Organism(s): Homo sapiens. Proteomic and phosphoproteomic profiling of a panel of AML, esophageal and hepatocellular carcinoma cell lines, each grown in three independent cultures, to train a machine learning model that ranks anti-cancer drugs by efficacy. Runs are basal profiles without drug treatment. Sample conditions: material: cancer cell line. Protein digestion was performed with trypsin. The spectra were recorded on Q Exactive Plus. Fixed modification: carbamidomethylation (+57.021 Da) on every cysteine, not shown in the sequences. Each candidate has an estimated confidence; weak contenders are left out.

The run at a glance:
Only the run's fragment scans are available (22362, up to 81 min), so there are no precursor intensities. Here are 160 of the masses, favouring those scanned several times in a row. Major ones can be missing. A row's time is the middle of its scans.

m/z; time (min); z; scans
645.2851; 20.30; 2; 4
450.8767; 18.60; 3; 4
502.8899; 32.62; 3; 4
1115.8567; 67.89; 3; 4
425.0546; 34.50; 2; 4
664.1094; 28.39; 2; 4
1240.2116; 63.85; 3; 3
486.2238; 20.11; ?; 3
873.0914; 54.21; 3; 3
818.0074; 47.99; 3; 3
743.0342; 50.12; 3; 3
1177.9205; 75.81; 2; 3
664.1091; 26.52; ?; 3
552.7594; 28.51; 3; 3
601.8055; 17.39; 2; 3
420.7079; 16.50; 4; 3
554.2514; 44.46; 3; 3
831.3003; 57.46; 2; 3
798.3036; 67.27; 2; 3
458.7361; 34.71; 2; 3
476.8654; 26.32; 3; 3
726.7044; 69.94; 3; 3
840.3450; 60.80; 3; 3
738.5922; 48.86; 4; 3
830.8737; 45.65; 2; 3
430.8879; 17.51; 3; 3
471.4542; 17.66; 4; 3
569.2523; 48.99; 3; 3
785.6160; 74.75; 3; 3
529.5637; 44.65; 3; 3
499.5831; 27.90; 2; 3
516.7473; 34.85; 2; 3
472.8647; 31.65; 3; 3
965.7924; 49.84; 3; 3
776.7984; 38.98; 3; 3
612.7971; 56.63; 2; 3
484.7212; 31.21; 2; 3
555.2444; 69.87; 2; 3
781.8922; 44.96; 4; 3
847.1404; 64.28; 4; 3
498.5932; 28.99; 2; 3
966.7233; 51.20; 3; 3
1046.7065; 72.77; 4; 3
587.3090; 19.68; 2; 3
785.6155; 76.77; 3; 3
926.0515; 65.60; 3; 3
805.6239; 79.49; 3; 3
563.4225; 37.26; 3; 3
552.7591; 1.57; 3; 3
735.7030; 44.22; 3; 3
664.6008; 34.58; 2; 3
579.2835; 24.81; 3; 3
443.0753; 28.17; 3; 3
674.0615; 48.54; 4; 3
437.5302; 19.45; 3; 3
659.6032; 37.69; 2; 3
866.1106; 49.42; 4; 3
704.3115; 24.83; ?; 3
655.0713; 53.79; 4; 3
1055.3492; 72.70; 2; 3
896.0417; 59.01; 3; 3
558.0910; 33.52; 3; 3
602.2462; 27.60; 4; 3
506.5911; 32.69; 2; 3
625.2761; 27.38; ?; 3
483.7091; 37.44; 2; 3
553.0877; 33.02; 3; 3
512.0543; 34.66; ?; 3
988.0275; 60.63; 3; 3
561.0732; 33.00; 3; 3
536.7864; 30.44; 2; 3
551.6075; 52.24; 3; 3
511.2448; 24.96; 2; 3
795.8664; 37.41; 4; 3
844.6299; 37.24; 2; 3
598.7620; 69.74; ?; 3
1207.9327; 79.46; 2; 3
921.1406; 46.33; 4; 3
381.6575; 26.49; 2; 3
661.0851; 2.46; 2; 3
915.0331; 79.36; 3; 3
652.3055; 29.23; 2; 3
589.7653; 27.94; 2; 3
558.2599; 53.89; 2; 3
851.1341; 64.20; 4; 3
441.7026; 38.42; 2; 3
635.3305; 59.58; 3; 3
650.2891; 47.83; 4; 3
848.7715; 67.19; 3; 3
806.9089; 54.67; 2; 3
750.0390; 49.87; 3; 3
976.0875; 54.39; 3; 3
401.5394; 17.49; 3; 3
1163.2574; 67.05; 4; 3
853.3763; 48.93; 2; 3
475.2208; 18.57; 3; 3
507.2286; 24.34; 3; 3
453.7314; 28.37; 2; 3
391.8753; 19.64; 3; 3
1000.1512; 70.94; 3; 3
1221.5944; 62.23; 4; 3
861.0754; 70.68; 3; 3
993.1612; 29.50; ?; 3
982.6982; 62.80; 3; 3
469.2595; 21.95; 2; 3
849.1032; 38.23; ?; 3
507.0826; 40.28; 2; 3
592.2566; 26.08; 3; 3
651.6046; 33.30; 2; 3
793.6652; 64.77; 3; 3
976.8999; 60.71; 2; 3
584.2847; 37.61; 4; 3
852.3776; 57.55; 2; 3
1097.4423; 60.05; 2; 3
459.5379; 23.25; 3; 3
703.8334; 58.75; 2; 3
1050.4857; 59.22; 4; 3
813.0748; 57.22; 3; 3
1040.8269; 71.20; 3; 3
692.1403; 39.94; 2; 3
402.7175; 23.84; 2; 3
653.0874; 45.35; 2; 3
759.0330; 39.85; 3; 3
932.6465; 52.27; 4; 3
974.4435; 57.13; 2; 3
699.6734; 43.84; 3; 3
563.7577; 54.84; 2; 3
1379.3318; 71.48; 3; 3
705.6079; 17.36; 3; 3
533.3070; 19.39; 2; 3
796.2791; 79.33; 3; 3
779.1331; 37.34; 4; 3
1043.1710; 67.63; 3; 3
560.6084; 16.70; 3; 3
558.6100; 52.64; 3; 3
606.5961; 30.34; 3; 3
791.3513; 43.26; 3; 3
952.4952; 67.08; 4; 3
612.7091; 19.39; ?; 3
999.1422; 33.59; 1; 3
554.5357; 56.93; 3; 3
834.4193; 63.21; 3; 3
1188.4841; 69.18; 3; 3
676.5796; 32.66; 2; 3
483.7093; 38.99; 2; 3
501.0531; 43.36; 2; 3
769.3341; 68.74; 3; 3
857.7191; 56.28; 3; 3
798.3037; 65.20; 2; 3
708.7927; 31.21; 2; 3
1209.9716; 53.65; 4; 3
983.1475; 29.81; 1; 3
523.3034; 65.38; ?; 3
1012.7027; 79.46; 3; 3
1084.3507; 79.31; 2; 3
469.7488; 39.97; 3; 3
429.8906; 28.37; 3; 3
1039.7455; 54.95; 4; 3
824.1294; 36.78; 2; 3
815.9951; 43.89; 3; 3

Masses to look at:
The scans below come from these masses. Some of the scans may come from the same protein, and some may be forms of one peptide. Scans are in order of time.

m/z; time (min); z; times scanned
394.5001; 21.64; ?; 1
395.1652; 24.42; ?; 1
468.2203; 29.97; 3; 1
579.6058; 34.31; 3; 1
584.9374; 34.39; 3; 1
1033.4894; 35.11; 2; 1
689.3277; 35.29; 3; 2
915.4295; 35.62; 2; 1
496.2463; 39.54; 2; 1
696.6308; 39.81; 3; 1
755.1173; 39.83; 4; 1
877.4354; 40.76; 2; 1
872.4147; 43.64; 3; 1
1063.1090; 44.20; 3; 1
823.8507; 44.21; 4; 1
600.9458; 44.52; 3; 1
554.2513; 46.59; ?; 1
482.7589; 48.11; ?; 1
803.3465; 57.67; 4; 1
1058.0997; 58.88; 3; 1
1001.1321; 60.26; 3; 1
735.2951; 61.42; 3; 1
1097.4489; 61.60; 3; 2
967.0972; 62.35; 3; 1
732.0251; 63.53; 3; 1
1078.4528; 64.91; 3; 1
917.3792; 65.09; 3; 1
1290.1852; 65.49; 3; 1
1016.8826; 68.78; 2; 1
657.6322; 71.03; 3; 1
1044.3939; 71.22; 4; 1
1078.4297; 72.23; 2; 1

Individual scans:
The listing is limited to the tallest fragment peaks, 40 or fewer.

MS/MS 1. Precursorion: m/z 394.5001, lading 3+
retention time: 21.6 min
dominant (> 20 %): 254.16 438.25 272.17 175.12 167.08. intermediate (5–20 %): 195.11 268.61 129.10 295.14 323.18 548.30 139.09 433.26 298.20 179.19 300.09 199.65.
Matched peaks: y1 = 175.12; b2 = 254.16; y4++ = 268.61; y2 = 272.17; b3-H3PO4 = 323.18; y4-H3PO4 = 438.25; b5-H3PO4 = 548.30
Leading candidate: RPS[+79.9663]PQPS[+79.9663]PR, probability 0.99

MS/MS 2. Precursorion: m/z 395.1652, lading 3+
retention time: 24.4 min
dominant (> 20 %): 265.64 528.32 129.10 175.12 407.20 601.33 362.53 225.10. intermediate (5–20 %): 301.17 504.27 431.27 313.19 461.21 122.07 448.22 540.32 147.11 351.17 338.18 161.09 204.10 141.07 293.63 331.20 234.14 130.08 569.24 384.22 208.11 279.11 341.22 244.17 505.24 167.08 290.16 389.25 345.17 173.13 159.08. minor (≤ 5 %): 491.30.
Matched peaks: y1-H2O = 129.10; y1-NH3 = 130.08; y1 = 147.11; b4-H2O++ = 204.10; b2 = 225.10; b3 = 338.18; y3 = 351.17; y4-CH4SO = 384.22; b4-H2O = 407.20; y4 = 448.22
Leading candidate: HSLSGSS[+79.9663]PGM[+15.9949]K, probability 0.70; HSLS[+79.9663]GSSPGM[+15.9949]K, probability 0.15; HSLSGS[+79.9663]SPGM[+15.9949]K, probability 0.15

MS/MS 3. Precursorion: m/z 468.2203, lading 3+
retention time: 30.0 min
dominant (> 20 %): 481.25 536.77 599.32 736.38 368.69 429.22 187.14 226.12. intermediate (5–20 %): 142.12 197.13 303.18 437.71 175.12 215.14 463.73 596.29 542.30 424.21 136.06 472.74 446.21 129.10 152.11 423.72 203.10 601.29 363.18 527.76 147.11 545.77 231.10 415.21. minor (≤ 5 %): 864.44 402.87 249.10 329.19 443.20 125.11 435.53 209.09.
Matched peaks: no assignments
Leading candidate: unassigned

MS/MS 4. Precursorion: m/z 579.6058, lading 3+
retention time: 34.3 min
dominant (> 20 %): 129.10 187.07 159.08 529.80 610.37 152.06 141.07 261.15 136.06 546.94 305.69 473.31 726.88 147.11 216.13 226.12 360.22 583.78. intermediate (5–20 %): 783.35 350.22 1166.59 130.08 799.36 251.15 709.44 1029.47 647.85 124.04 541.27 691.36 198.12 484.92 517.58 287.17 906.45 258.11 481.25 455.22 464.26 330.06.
Matched peaks: y1-H2O = 129.10; y1-NH3 = 130.08; y1 = 147.11; a2 = 159.08; b2 = 187.07; int. SK-H2O = 198.12; int. SK = 216.13; int. HL = 251.15; b3 = 258.11; y2 = 261.15; int. ASK = 287.17; y5++ = 305.69; int. VHL = 350.22; y3 = 360.22; b5-H2O = 455.22; int. HLVN = 464.26; y4 = 473.31; int. MVHL = 481.25; y13+++ = 517.58; precursor-H3PO4+++ = 546.94; y5 = 610.37; y11-H3PO4++ = 647.85; y12-H3PO4++ = 691.36; y6 = 709.44; y13-H3PO4++ = 726.88; b8-H3PO4 = 799.36; b10-H3PO4 = 1029.47; y10-H3PO4 = 1166.59
Leading candidate: GEASKS[+79.9663]QEMVHLVNK, probability 0.95

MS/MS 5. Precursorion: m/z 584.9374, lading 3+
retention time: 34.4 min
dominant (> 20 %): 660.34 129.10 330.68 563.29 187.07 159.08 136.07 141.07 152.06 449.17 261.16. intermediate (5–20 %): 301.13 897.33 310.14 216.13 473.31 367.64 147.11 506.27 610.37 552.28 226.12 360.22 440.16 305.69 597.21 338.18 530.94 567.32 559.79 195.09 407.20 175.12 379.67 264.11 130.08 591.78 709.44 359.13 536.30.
Compared with scan 4, the neutral mass is about 15.99 Da heavier. Recurring here: that scan's b2, y1, y2, y3, y4, y5, y5++ and y6.
Matched peaks: y1-H2O = 129.10; y1 = 147.11; a2 = 159.08; b2 = 187.07; y2 = 261.16; y5++ = 305.69; y3 = 360.22; b8-H2O++ = 440.16; b8++ = 449.17; y4 = 473.31; precursor-H3PO4+++ = 552.28; y5 = 610.37; y6 = 709.44; b8 = 897.33
Leading candidate: GEAS[+79.9663]KSQEM[+15.9949]VHLVNK, probability 0.55; GEASKS[+79.9663]QEM[+15.9949]VHLVNK, probability 0.45

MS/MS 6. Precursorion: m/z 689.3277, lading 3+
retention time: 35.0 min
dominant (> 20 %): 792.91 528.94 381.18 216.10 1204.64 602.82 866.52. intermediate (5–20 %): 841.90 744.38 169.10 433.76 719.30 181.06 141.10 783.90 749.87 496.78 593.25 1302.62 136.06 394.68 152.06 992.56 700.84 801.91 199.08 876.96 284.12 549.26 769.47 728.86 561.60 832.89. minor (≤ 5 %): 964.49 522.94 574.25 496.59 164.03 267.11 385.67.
Matched peaks: int. PA-CO = 141.10; int. PA = 169.10; b2 = 216.10; int. PAD = 284.12; int. PPAD = 381.18; y9++ = 433.76; y11-H3PO4++ = 496.78; int. PAPPAD = 549.26; int. PPADPD = 593.25; y13-H3PO4++ = 602.82; y16-H3PO4++ = 744.38; y8 = 769.47; y17-H3PO4++ = 792.91; y17-H2O++ = 832.89; y17++ = 841.90; y9 = 866.52; y19-H3PO4++ = 876.96; y11-H3PO4 = 992.56; y13-H3PO4 = 1204.64; y13 = 1302.62
Leading candidate: SQPAPPADPDGS[+79.9663]PGGAARPIK, probability 0.90

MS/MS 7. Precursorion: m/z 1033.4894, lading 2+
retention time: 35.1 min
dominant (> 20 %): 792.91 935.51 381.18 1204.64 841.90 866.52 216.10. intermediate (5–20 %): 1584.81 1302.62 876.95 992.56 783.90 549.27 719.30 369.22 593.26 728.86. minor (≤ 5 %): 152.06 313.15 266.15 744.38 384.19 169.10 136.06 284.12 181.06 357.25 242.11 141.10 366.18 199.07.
Same neutral mass as scan 6, at another charge and at about the same time. Shared peaks include that scan's b2, y9, y13 and y17++.
Matched peaks: int. PA-CO = 141.10; int. PA = 169.10; b2-NH3 = 199.07; b2 = 216.10; int. PAP = 266.15; int. PAD = 284.12; b3 = 313.15; y3 = 357.25; b4-H2O = 366.18; int. PPAD = 381.18; b4 = 384.19; int. PAPPAD = 549.27; int. PPADPD = 593.26; y16-H3PO4++ = 744.38; y17-H3PO4++ = 792.91; y17++ = 841.90; y9 = 866.52; y19-H3PO4++ = 876.95; y11-H3PO4 = 992.56; y13-H3PO4 = 1204.64; y13 = 1302.62; y17-H3PO4 = 1584.81
Leading candidate: SQPAPPADPDGS[+79.9663]PGGAARPIK, probability 0.90

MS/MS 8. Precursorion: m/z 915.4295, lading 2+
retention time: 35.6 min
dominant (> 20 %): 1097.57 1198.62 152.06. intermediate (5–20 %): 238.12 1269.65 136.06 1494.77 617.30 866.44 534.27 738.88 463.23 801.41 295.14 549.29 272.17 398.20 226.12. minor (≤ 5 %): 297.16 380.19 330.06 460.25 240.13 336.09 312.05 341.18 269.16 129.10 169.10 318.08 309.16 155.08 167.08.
Matched peaks: int. GP = 155.08; b2-H3PO4 = 167.08; int. PA = 169.10; int. PAG = 226.12; b3-H3PO4 = 238.12; int. PAA = 240.13; y2 = 272.17; b4-H3PO4 = 295.14; int. PAQ = 297.16; b3-H2O = 318.08; b3 = 336.09; int. PAAT = 341.18; int. TPAQ = 398.20; y4 = 460.25; b6-H3PO4 = 463.23; b7-H3PO4 = 534.27; y11++ = 549.29; y16-H2O++ = 738.88; precursor-H3PO4++ = 866.44; y11 = 1097.57; y12 = 1198.62; y13 = 1269.65; y16 = 1494.77
Leading candidate: S[+79.9663]PAGPAATPAQAQAASTPR, probability 0.99

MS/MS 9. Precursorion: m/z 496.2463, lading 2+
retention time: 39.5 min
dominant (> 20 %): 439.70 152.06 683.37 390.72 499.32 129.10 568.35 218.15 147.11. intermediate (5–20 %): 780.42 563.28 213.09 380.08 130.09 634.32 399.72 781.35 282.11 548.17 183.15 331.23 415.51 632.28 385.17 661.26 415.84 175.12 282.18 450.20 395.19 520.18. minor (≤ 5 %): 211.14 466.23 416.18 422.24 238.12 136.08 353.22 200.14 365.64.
Matched peaks: y1-H2O = 129.10; y1-NH3 = 130.09; y1 = 147.11; a2 = 183.15; y2-H2O = 200.14; b2 = 211.14; int. PD = 213.09; y2 = 218.15; int. PAL = 282.18; y3 = 331.23; int. PALA = 353.22; int. PDS[+79.9663] = 380.08; y8-H3PO4++ = 390.72; b4-H3PO4 = 395.19; y8++ = 439.70; y5 = 499.32; int. PDS[+79.9663]PA = 548.17; b6-H3PO4 = 563.28; y6-H3PO4 = 568.35; b6 = 661.26; y7-H3PO4 = 683.37; y8-H3PO4 = 780.42; y7 = 781.35
Leading candidate: LPDS[+79.9663]PALAK, probability 0.99

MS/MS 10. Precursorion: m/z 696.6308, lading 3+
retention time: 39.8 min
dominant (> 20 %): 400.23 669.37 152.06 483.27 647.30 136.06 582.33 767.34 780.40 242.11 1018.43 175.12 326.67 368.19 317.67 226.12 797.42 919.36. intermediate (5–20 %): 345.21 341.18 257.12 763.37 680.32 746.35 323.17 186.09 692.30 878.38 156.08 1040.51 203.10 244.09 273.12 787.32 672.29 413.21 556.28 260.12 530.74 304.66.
Matched peaks: y1 = 175.12; b2 = 186.09; int. PQ = 226.12; int. NE = 244.09; b3 = 273.12; b4-H2O = 368.19; y3 = 400.23; y4-H3PO4 = 483.27; b6-H3PO4 = 556.28; y5-H3PO4 = 582.33; y6-H3PO4 = 669.37; y5 = 680.32; y6 = 767.34; y7-H3PO4 = 797.42; y7-NH3 = 878.38; y9-H3PO4 = 1040.51
Leading candidate: QGSITS[+79.9663]PQANEQSVT[+79.9663]PQR, probability 0.80; QGSIT[+79.9663]SPQANEQSVT[+79.9663]PQR, probability 0.10; QGS[+79.9663]ITSPQANEQSVT[+79.9663]PQR, probability 0.05

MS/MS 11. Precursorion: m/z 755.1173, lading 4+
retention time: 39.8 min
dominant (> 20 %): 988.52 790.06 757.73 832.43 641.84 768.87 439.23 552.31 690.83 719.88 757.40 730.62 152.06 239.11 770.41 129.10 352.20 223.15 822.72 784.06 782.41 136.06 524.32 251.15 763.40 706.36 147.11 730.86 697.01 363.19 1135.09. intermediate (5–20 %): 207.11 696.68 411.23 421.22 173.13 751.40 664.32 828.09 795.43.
Matched peaks: y1-H2O = 129.10; y1 = 147.11; a2 = 173.13; int. THI = 352.20; y3 = 363.19; a4 = 411.23; b4-H2O = 421.22; b4 = 439.23; a5 = 524.32; b5 = 552.31; y12-H3PO4++ = 641.84; y12++ = 690.83; b13-H3PO4++ = 719.88; precursor-H3PO4++++ = 730.62; precursor-H3PO4++++ 13C = 730.86; b14-H3PO4++ = 770.41; y21+++ = 822.72; y8 = 832.43
Leading candidate: VTTHIPQT[+79.9663]PVRPETPNRT[+79.9663]PSATLSEK, probability 0.75; VTTHIPQTPVRPET[+79.9663]PNRT[+79.9663]PSATLSEK, probability 0.05; another sequence or form, probability 0.20

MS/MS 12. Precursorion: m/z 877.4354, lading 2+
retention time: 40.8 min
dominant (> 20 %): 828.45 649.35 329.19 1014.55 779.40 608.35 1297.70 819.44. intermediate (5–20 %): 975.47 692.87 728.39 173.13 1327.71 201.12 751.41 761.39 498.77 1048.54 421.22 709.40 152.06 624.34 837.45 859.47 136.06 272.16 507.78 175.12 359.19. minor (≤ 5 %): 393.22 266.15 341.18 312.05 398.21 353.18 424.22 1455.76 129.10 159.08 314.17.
Matched peaks: int. AS = 159.08; a2 = 173.13; y1 = 175.12; b2 = 201.12; b3 = 272.16; y3 = 329.19; b4-H2O = 341.18; b4 = 359.19; y4-H3PO4 = 398.21; int. PSVH = 421.22; y10-H3PO4++ = 507.78; y6-H3PO4 = 608.35; b7-H2O = 624.34; y13-H3PO4++ = 649.35; y14-H3PO4++ = 692.87; y7-H3PO4 = 709.40; y15-H3PO4++ = 728.39; a8 = 751.41; b8-H2O = 761.39; b8 = 779.40; precursor-H3PO4++ = 828.45; y9 = 975.47; y10-H3PO4 = 1014.55; b11 = 1048.54; y13-H3PO4 = 1297.70; b14-H3PO4 = 1327.71; y15-H3PO4 = 1455.76
Leading candidate: SIASPSVHPATPIS[+79.9663]PGR, probability 0.99

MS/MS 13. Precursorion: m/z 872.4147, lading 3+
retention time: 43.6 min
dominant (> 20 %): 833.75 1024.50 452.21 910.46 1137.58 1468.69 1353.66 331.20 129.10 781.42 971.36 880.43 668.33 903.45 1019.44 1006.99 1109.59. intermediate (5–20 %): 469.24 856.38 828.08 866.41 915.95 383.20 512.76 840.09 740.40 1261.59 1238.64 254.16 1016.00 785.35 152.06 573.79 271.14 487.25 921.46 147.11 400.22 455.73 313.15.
Matched peaks: y1-H2O = 129.10; y1 = 147.11; b2 = 254.16; y3 = 331.20; b3 = 383.20; y4-H3PO4 = 400.22; b8++ = 455.73; y5-H3PO4 = 487.25; b9++ = 512.76; b6 = 668.33; b7 = 781.42; y7 = 785.35; y8 = 856.38; precursor-H2O+++ = 866.41; b15++ = 880.43; b8 = 910.46; b16++ = 915.95; y9-H3PO4 = 921.46; b18-H2O++ = 1006.99; b18++ = 1016.00; y9 = 1019.44; b9 = 1024.50; a10 = 1109.59; b10 = 1137.58; b11 = 1238.64; b12 = 1353.66; b13 = 1468.69
Leading candidate: RPEPSTLENITDDKYATVSS[+79.9663]PSK, probability 0.85; RPEPSTLENITDDKYATVS[+79.9663]SPSK, probability 0.15

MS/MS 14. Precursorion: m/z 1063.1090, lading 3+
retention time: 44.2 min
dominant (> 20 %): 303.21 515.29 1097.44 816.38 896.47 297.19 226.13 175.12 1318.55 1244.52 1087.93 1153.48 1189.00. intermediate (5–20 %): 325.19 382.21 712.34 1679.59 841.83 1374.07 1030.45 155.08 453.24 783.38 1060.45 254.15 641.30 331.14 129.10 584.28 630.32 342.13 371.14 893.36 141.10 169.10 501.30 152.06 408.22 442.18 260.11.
Matched peaks: a2 = 141.10; int. PG = 155.08; b2 = 169.10; y1 = 175.12; int. PGV = 254.15; int. QM = 260.11; a4 = 297.19; y2 = 303.21; b4 = 325.19; int. MQA = 331.14; int. PED = 342.13; int. PGVQ = 382.21; b5 = 453.24; y4 = 515.29; b6 = 584.28; y5 = 630.32; int. PGVQMQ = 641.30; b7 = 712.34; b8 = 783.38; y7 = 816.38; y15-H3PO4++ = 841.83; b9 = 896.47; precursor-H3PO4+++ = 1030.45; y9 = 1060.45; y20-H3PO4++ = 1097.44
Leading candidate: APGVQMQAIPEDAVHEDS[+79.9663]GDEDGEDPDKR, probability 0.99

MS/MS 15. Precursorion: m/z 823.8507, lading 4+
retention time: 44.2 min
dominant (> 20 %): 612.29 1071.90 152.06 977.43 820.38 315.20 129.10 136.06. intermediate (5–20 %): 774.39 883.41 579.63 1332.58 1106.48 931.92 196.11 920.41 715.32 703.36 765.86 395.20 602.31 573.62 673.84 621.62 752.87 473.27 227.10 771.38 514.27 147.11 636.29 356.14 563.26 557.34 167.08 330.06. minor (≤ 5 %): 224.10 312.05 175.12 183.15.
Matched peaks: y1-H2O = 129.10; y1 = 147.11; y3 = 315.20; int. PEE = 356.14; y5 = 473.27; y6 = 602.31; b11++ = 636.29; y7 = 703.36; y14++ = 715.32; b15-H3PO4++ = 771.38; b15++ = 820.38; b17-H3PO4++ = 883.41; y9 = 920.41; b18-H3PO4++ = 931.92; y10 = 977.43; y11 = 1106.48; y13 = 1332.58
Leading candidate: KSS[+79.9663]FNVSDVARPEAAGS[+79.9663]PPEEGGCTEGTPAK, probability 0.30; KS[+79.9663]SFNVSDVARPEAAGS[+79.9663]PPEEGGCTEGTPAK, probability 0.30; KSSFNVS[+79.9663]DVARPEAAGS[+79.9663]PPEEGGCTEGTPAK, probability 0.30

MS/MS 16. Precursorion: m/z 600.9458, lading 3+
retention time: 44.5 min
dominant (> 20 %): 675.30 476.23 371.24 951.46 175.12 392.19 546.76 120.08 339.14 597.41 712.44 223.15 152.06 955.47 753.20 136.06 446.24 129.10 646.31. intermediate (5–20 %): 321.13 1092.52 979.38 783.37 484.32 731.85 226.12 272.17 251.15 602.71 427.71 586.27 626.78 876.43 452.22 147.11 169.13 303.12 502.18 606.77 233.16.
Matched peaks: y1 = 175.12; int. HI-CO = 223.15; int. HI = 251.15; b3-H2O = 321.13; b3 = 339.14; y3 = 371.24; b4 = 452.22; y4 = 484.32; y8++ = 546.76; y5 = 597.41; b9++ = 602.71; y9++ = 626.78; y10++ = 675.30; y6 = 712.44; y11++ = 731.85; int. PCHY[+79.9663]D = 753.20; y7 = 955.47; y8 = 1092.52
Leading candidate: NSHIPCHY[+79.9663]DLLPVR, probability 0.99

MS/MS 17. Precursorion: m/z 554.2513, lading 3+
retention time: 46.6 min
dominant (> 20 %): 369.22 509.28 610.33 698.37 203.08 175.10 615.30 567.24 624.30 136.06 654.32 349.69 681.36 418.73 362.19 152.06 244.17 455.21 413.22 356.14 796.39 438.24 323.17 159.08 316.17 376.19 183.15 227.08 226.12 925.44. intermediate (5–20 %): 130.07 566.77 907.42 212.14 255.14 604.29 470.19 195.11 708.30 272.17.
Matched peaks: int. PP = 195.11; b2 = 203.08; int. PQ = 226.12; y2-NH3 = 255.14; y2 = 272.17; b3 = 316.17; int. PPQ = 323.17; y3 = 369.22; b4 = 413.22; y4-H3PO4 = 438.24; int. PQED = 470.19; y5-H3PO4 = 509.28; y10-H2O++ = 567.24; y6-H3PO4 = 610.33; y12-H3PO4++ = 624.30; y7-H3PO4 = 681.36; y6 = 708.30; y8-H3PO4 = 796.39; y9-H3PO4 = 925.44
Leading candidate: MALPPQEDATAS[+79.9663]PPR, probability 0.99

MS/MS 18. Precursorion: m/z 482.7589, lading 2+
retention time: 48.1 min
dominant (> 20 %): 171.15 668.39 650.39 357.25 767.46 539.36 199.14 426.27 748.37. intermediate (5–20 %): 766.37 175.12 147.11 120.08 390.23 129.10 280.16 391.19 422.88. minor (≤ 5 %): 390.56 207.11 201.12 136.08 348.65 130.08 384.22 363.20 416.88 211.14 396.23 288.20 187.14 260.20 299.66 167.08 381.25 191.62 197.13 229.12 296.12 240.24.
Matched peaks: y1-H2O = 129.10; y1-NH3 = 130.08; y1 = 147.11; a2 = 171.15; b2 = 199.14; int. VE-CO = 201.12; int. PL = 211.14; int. VE = 229.12; y2 = 260.20; y3 = 357.25; y4-H3PO4 = 426.27; y5-H3PO4 = 539.36; y6-H3PO4 = 668.39; y6-H2O = 748.37; y6 = 766.37; y7-H3PO4 = 767.46
Leading candidate: VVELS[+79.9663]PLK, probability 0.99

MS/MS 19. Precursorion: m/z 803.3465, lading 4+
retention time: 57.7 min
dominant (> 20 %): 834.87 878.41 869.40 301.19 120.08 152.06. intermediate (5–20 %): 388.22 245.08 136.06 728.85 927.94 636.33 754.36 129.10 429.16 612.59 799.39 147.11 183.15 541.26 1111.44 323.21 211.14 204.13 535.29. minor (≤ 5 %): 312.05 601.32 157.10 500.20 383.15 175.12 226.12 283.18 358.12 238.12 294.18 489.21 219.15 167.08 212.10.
Matched peaks: Imm-F = 120.08; y1-H2O = 129.10; y1 = 147.11; int. PI-CO = 183.15; y2 = 204.13; int. PI = 211.14; b3-H3PO4 = 238.12; int. ED = 245.08; y3-H2O = 283.18; y3 = 301.19; y4 = 388.22; y5 = 535.29; int. PITND = 541.26; y6 = 636.33; y13++ = 728.85; y7 = 799.39; y16-H2O++ = 869.40; y16++ = 878.41; y17++ = 927.94; b11-H3PO4 = 1111.44
Leading candidate: AS[+79.9663]PITNDGEDEFVPSDGLDKDEYTFSPGK, probability 0.80; ASPIT[+79.9663]NDGEDEFVPSDGLDKDEYTFSPGK, probability 0.10

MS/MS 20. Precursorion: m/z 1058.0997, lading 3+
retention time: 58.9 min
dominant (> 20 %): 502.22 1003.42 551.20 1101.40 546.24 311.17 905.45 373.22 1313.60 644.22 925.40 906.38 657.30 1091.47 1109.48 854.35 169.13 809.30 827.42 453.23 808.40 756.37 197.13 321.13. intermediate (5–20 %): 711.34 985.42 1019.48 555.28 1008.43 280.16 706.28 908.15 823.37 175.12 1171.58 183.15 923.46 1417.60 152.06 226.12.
Matched peaks: int. PV-CO = 169.13; y1 = 175.12; int. PV = 197.13; int. PQ = 226.12; int. PVN = 311.17; b4-H3PO4 = 321.13; y3 = 373.22; y9-H3PO4++ = 502.22; b6-H3PO4 = 546.24; y9++ = 551.20; int. PLSQE = 555.28; b6 = 644.22; y12-H3PO4++ = 657.30; y12++ = 706.28; b8-H3PO4 = 756.37; b9-H3PO4 = 827.42; b8 = 854.35; y8-H3PO4 = 906.38; b9 = 925.40; y9-H3PO4 = 1003.42; b10-H2O = 1008.43; y9 = 1101.40; b11-H3PO4 = 1109.48; y12-H3PO4 = 1313.60; b13 = 1417.60
Leading candidate: HGGS[+79.9663]PQPLATT[+79.9663]PLSQEPVNPPS[+79.9663]EAS[+79.9663]PTR, probability 0.55; HGGS[+79.9663]PQPLATTPLS[+79.9663]QEPVNPPS[+79.9663]EAS[+79.9663]PTR, probability 0.25; HGGS[+79.9663]PQPLAT[+79.9663]TPLSQEPVNPPS[+79.9663]EAS[+79.9663]PTR, probability 0.10

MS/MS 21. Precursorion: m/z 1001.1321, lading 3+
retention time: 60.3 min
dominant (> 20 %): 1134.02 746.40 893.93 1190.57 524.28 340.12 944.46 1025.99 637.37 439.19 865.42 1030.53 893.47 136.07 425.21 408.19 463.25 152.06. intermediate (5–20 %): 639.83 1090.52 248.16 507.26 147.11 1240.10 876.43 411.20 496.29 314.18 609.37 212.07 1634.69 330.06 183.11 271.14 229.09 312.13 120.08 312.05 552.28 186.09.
Matched peaks: Imm-F = 120.08; y1 = 147.11; b2-H3PO4 = 183.11; int. GQ = 186.09; y2 = 248.16; b5-H3PO4 = 425.21; y4 = 463.25; y9-NH3++ = 507.26; b6-H3PO4 = 524.28; b7-H3PO4 = 637.37; y7 = 746.40; y16++ = 865.42; y8 = 893.47; y17++ = 893.93; y18++ = 944.46; y19++ = 1025.99; y9 = 1030.53; y20++ = 1090.52; y21++ = 1134.02; y22++ = 1190.57; y23++ = 1240.10
Leading candidate: LS[+79.9663]GGQVLSEYTGPTSADLDHFPSVSQTK, probability 0.99

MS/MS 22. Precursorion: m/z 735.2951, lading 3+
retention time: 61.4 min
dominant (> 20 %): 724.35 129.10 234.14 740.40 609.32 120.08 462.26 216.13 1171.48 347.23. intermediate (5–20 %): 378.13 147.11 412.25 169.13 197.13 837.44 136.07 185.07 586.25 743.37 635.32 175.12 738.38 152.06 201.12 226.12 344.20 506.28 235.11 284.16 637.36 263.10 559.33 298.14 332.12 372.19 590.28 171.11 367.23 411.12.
Matched peaks: Imm-F = 120.08; y1-H2O = 129.10; y1 = 147.11; int. PV-CO = 169.13; int. PV = 197.13; int. IS = 201.12; b2 = 216.13; y2 = 234.14; int. DF-CO = 235.11; int. DF = 263.10; int. SPV = 284.16; int. PVF = 344.20; y3 = 347.23; b7-H3PO4++ = 372.19; int. DFD = 378.13; b4 = 412.25; y4 = 462.26; b5 = 559.33; y5 = 609.32; y6 = 724.35; b7-H3PO4 = 743.37; y7 = 837.44
Leading candidate: KSPVFS[+79.9663]DEDS[+79.9663]DLDFDISK, probability 0.99

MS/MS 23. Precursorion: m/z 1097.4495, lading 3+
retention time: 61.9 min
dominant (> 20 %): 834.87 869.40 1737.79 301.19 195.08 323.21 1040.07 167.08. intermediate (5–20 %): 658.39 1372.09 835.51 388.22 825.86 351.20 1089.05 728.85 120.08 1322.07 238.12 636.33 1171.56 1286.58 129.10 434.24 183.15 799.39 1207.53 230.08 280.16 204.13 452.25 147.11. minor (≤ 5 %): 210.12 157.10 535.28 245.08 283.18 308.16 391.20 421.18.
Matched peaks: Imm-F = 120.08; y1-H2O = 129.10; y1 = 147.11; y2 = 204.13; int. ND = 230.08; b3-H3PO4 = 238.12; int. ED = 245.08; y3-H2O = 283.18; y3 = 301.19; b4-H3PO4 = 351.20; y4 = 388.22; y7-H2O++ = 391.20; b5-H3PO4 = 452.25; y5 = 535.28; y6 = 636.33; y13++ = 728.85; y7 = 799.39; y16-H3PO4++ = 869.40; y10 = 1171.56; y22-H3PO4++ = 1207.53; y11 = 1286.58; y24-H3PO4++ = 1322.07; y16-H3PO4 = 1737.79
Leading candidate: AS[+79.9663]PITNDGEDEFVPS[+79.9663]DGLDKDEYTFSPGK, probability 0.98

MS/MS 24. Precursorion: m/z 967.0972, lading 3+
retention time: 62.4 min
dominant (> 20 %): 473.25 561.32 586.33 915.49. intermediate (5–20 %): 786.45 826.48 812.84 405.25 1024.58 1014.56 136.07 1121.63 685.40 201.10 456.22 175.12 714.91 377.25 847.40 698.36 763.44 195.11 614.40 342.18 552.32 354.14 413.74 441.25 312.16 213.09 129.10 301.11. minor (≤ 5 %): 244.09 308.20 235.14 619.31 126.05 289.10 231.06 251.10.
Matched peaks: Imm-Y = 136.07; y1 = 175.12; int. QD = 244.09; int. GQD = 301.11; b3 = 342.18; b4 = 441.25; y4-NH3 = 456.22; y4 = 473.25; y5 = 586.33; y6 = 685.40; b6 = 698.36; y7 = 786.45; y15++ = 847.40; y8 = 915.49; y9 = 1014.56
Leading candidate: MPLVEQS[+79.9663]PEDSEGQDYVETVIPSNR, probability 0.75; MPLVEQSPEDS[+79.9663]EGQDYVETVIPSNR, probability 0.10; another sequence or form, probability 0.15

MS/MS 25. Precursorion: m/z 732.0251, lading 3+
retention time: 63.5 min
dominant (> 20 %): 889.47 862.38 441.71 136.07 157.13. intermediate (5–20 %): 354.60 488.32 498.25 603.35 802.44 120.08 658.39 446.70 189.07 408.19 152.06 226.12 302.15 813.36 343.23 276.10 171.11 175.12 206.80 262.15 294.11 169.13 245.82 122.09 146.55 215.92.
Matched peaks: a2 = 157.13; y1 = 175.12; y2 = 262.15; y4 = 488.32; y5 = 603.35; y7 = 802.44; y8 = 889.47
Leading candidate: AIPTESITDS[+79.9663]PISAQDLLSR, probability 0.65; AIPTES[+79.9663]ITDSPISAQDLLSR, probability 0.10; AIPTESIT[+79.9663]DSPISAQDLLSR, probability 0.05; AIPT[+79.9663]ESITDSPISAQDLLSR, probability 0.05

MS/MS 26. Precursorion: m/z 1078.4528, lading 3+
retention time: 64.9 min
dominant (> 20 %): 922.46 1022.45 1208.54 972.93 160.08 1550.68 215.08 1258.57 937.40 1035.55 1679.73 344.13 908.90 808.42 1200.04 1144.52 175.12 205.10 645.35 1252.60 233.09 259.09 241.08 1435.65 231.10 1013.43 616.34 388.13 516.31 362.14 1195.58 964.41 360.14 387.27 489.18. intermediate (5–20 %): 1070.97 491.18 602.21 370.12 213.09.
Matched peaks: y1 = 175.12; a2 = 205.10; int. TE-H2O = 213.09; b2-H2O = 215.08; int. TE = 231.10; b2 = 233.09; int. EE-H2O = 241.08; int. EE = 259.09; b3-H2O = 344.13; b3 = 362.14; int. EEE-H2O = 370.12; y3 = 387.27; int. EEE = 388.13; int. TEEE = 489.18; b4 = 491.18; y4 = 516.31; b5-H2O = 602.21; y5 = 645.35; y6 = 808.42; y15-H3PO4++ = 908.90; y7 = 922.46; y16-H3PO4++ = 937.40; y17-H3PO4++ = 972.93; y18-H3PO4++ = 1022.45; y8 = 1035.55; y20-H3PO4++ = 1144.52; y9 = 1195.58; y10 = 1252.60; y22-H3PO4++ = 1258.57; y12-H3PO4 = 1435.65; y13-H3PO4 = 1550.68; y14-H3PO4 = 1679.73
Leading candidate: MTEEEVEMLVAGHEDS[+79.9663]NGCINYEELVR, probability 0.99

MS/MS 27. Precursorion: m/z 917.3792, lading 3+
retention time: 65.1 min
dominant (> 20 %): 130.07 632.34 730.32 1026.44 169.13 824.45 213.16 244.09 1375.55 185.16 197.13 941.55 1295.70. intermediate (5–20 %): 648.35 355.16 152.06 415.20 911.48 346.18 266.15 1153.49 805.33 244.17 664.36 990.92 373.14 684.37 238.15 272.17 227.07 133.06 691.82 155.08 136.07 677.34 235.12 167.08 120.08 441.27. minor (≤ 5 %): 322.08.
Matched peaks: Imm-F = 120.08; b2-NH3 = 227.07; b2 = 244.09; y3 = 346.18; int. QEP = 355.16; b3 = 373.14; y4-H3PO4 = 415.20; b13++ = 805.33; b17++ = 990.92; b18++ = 1026.44; b11 = 1375.55
Leading candidate: DQEPDVHYDFEPHVSANAWS[+79.9663]PVM, probability 0.90

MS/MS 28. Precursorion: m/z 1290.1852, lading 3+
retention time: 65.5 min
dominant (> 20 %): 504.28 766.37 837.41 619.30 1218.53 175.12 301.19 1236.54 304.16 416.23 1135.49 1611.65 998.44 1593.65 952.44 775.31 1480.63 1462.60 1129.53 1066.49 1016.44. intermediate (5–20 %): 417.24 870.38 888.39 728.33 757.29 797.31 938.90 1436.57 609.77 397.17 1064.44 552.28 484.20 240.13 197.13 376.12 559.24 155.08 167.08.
Matched peaks: int. GP = 155.08; y1 = 175.12; b3-H2O = 240.13; y2 = 304.16; int. MDE = 376.12; y3 = 417.24; y4 = 504.28; b6 = 559.24; y5 = 619.30; b8-H2O = 757.29; y6 = 766.37; b8 = 775.31; y7 = 837.41; b9-H2O = 870.38; b9 = 888.39; y8 = 952.44; b11-H2O = 998.44; b11 = 1016.44; y9 = 1066.49; b12 = 1129.53; y11-H3PO4 = 1236.54; y13-H3PO4 = 1480.63; y14-H3PO4 = 1611.65
Leading candidate: LSGEGDTDLGALSNDGSDDGPSVMDETS[+79.9663]NDAFDSLER, probability 0.90; LSGEGDTDLGALSNDGSDDGPSVMDET[+79.9663]SNDAFDSLER, probability 0.05

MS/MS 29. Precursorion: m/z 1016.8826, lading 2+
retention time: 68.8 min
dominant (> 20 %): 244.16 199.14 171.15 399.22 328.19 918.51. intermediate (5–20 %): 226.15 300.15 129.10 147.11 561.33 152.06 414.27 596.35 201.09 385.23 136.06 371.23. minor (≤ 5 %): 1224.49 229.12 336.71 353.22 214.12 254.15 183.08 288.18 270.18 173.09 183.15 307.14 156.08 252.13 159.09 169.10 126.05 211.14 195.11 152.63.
Matched peaks: y1-H2O = 129.10; y1 = 147.11; a2 = 171.15; int. EA-CO = 173.09; int. EA-H2O = 183.08; int. IP-CO = 183.15; b2 = 199.14; int. EA = 201.09; int. IP = 211.14; int. VN = 214.12; y2-H2O = 226.15; int. VE = 229.12; y2 = 244.16; int. VEA = 300.15; b3 = 328.19; a4 = 371.23; b4 = 399.22; y4 = 414.27; y5 = 561.33
Leading candidate: VVEAVNS[+79.9663]DS[+79.9663]DS[+79.9663]EFGIPK, probability 0.85; another sequence or form, probability 0.15

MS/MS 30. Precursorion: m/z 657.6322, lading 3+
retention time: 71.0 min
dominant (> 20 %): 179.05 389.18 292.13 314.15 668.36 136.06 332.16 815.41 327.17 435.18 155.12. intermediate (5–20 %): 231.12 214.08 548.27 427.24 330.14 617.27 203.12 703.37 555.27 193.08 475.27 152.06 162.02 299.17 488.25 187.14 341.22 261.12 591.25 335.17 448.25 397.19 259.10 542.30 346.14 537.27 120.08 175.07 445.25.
Matched peaks: y1 = 179.05; a2 = 203.12; b2 = 231.12; int. PY = 261.12; y2 = 292.13; b3-H2O = 314.15; b3 = 332.16; int. PYQ = 389.18; int. PMPA = 397.19; b4-H2O = 427.24; b4 = 445.25; y4 = 488.25; b5 = 542.30; int. PYQPM = 617.27; b7-H2O = 815.41
Leading candidate: VMTIPYQPMPASS[+79.9663]PVIC, probability 0.75; VMTIPYQPMPAS[+79.9663]SPVIC, probability 0.15

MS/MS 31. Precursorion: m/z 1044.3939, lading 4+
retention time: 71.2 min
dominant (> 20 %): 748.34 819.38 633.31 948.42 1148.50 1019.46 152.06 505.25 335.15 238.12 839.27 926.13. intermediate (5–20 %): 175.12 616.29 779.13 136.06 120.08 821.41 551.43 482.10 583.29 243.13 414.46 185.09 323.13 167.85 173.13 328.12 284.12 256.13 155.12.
Matched peaks: y1 = 175.12; int. PAS-H2O = 238.12; int. LE = 243.13; int. PAS = 256.13; int. DPA = 284.12; y2 = 335.15; y4 = 505.25; b5 = 583.29; y5-NH3 = 616.29; y5 = 633.31; y6 = 748.34; y7 = 819.38; y8 = 948.42; y9 = 1019.46; y10 = 1148.50
Leading candidate: EAPERPS[+79.9663]LEDTEPS[+79.9663]DS[+79.9663]GDEMMDPASLEAEADQGLCR, probability 0.20; EAPERPS[+79.9663]LEDT[+79.9663]EPSDS[+79.9663]GDEMMDPASLEAEADQGLCR, probability 0.10; EAPERPS[+79.9663]LEDT[+79.9663]EPS[+79.9663]DSGDEMMDPASLEAEADQGLCR, probability 0.10; EAPERPS[+79.9663]LEDTEPS[+79.9663]DSGDEMMDPAS[+79.9663]LEAEADQGLCR, probability 0.10; another sequence or form, probability 0.50

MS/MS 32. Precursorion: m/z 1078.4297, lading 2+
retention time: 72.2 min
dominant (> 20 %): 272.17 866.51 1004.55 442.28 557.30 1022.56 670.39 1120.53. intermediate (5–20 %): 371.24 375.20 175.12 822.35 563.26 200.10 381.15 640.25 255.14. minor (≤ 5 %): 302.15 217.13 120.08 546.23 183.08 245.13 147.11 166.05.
Matched peaks: y1 = 175.12; y2-NH3 = 255.14; y2 = 272.17; y3 = 371.24; y4 = 442.28; y5 = 557.30; y6 = 670.39; y8 = 866.51; y10-H3PO4 = 1022.56; y10 = 1120.53
Leading candidate: AGMS[+79.9663]S[+79.9663]NQSISS[+79.9663]PVLDAVPR, probability 0.45; AGMS[+79.9663]SNQS[+79.9663]ISS[+79.9663]PVLDAVPR, probability 0.25; AGMSS[+79.9663]NQS[+79.9663]ISS[+79.9663]PVLDAVPR, probability 0.20; another sequence or form, probability 0.10

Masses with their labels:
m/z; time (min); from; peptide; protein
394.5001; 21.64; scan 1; RPS[+79.9663]PQPS[+79.9663]PR; SRRM2
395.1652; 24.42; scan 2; HSLSGSS[+79.9663]PGM[+15.9949]K (site uncertain); SRRM2
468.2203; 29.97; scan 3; not assigned; -
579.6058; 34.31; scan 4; GEASKS[+79.9663]QEMVHLVNK; CD44
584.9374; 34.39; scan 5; GEAS[+79.9663]KSQEM[+15.9949]VHLVNK (site uncertain); CD44
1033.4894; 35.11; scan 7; SQPAPPADPDGS[+79.9663]PGGAARPIK; LYL1
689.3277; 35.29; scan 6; SQPAPPADPDGS[+79.9663]PGGAARPIK; LYL1
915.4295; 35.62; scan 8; S[+79.9663]PAGPAATPAQAQAASTPR; TCOF1
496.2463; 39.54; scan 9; LPDS[+79.9663]PALAK; STIM1
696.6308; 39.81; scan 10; QGSITS[+79.9663]PQANEQSVT[+79.9663]PQR (site uncertain); SRRM2
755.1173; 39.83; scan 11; VTTHIPQT[+79.9663]PVRPETPNRT[+79.9663]PSATLSEK (site uncertain); TAF3
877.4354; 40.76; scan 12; SIASPSVHPATPIS[+79.9663]PGR; RUNX1
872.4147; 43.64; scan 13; RPEPSTLENITDDKYATVSS[+79.9663]PSK (site uncertain); OTUD4
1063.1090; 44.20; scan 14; APGVQMQAIPEDAVHEDS[+79.9663]GDEDGEDPDKR; HDAC2
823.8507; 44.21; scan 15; KSS[+79.9663]FNVSDVARPEAAGS[+79.9663]PPEEGGCTEGTPAK (site uncertain); ARHGAP45
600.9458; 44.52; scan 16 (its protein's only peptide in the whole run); NSHIPCHY[+79.9663]DLLPVR; MEGF10 (rests on one peptide)
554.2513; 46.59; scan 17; MALPPQEDATAS[+79.9663]PPR; SRRM2
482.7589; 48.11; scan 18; VVELS[+79.9663]PLK; DOT1L
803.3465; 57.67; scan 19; AS[+79.9663]PITNDGEDEFVPSDGLDKDEYTFSPGK (site uncertain); TOP2B
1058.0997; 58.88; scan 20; HGGS[+79.9663]PQPLATT[+79.9663]PLSQEPVNPPS[+79.9663]EAS[+79.9663]PTR (site uncertain); SRRM2
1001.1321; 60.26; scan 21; LS[+79.9663]GGQVLSEYTGPTSADLDHFPSVSQTK; RNF169
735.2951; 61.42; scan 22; KSPVFS[+79.9663]DEDS[+79.9663]DLDFDISK; MPHOSPH10
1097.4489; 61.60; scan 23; AS[+79.9663]PITNDGEDEFVPS[+79.9663]DGLDKDEYTFSPGK; TOP2B
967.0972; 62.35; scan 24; MPLVEQS[+79.9663]PEDSEGQDYVETVIPSNR (site uncertain); EIF2AK4
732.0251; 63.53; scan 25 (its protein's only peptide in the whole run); AIPTESITDS[+79.9663]PISAQDLLSR (site uncertain); ZNF282 (rests on one peptide)
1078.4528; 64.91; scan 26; MTEEEVEMLVAGHEDS[+79.9663]NGCINYEELVR; a variant or close relative of MYL6
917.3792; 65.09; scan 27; DQEPDVHYDFEPHVSANAWS[+79.9663]PVM; ARHGAP45
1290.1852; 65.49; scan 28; LSGEGDTDLGALSNDGSDDGPSVMDETS[+79.9663]NDAFDSLER (site uncertain); ZNF609
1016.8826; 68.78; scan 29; VVEAVNS[+79.9663]DS[+79.9663]DS[+79.9663]EFGIPK; TOP2B
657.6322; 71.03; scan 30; VMTIPYQPMPASS[+79.9663]PVIC (site uncertain); PCBP1
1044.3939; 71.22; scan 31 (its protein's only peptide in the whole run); EAPERPS[+79.9663]LEDTEPS[+79.9663]DS[+79.9663]GDEMMDPASLEAEADQGLCR (only a guess); NSMCE4A, if the peptide is right (rests on one peptide)
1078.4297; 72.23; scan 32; AGMS[+79.9663]S[+79.9663]NQSISS[+79.9663]PVLDAVPR (site uncertain); SRRM2

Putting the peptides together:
- Scans 1, 2, 10, 17, 20 and 32: 6 peptides of Serine/arginine repetitive matrix protein 2 (SRRM2, Q9UQ35). These scans cover residues 374-401, 852-869, 1168-1182, 1394-1412, 1457-1467 and 2700-2708 of its 2752 residues.
- Scans 15 and 27: 2 peptides of Rho GTPase-activating protein 45 (ARHGAP45, Q92619). These scans cover residues 550-572 and 576-606 of its 1136 residues.
- Scans 19, 23 and 29: 2 peptides of DNA topoisomerase 2-beta (TOP2B, Q02880). These scans cover residues 1399-1427 and 1516-1532 of its 1626 residues.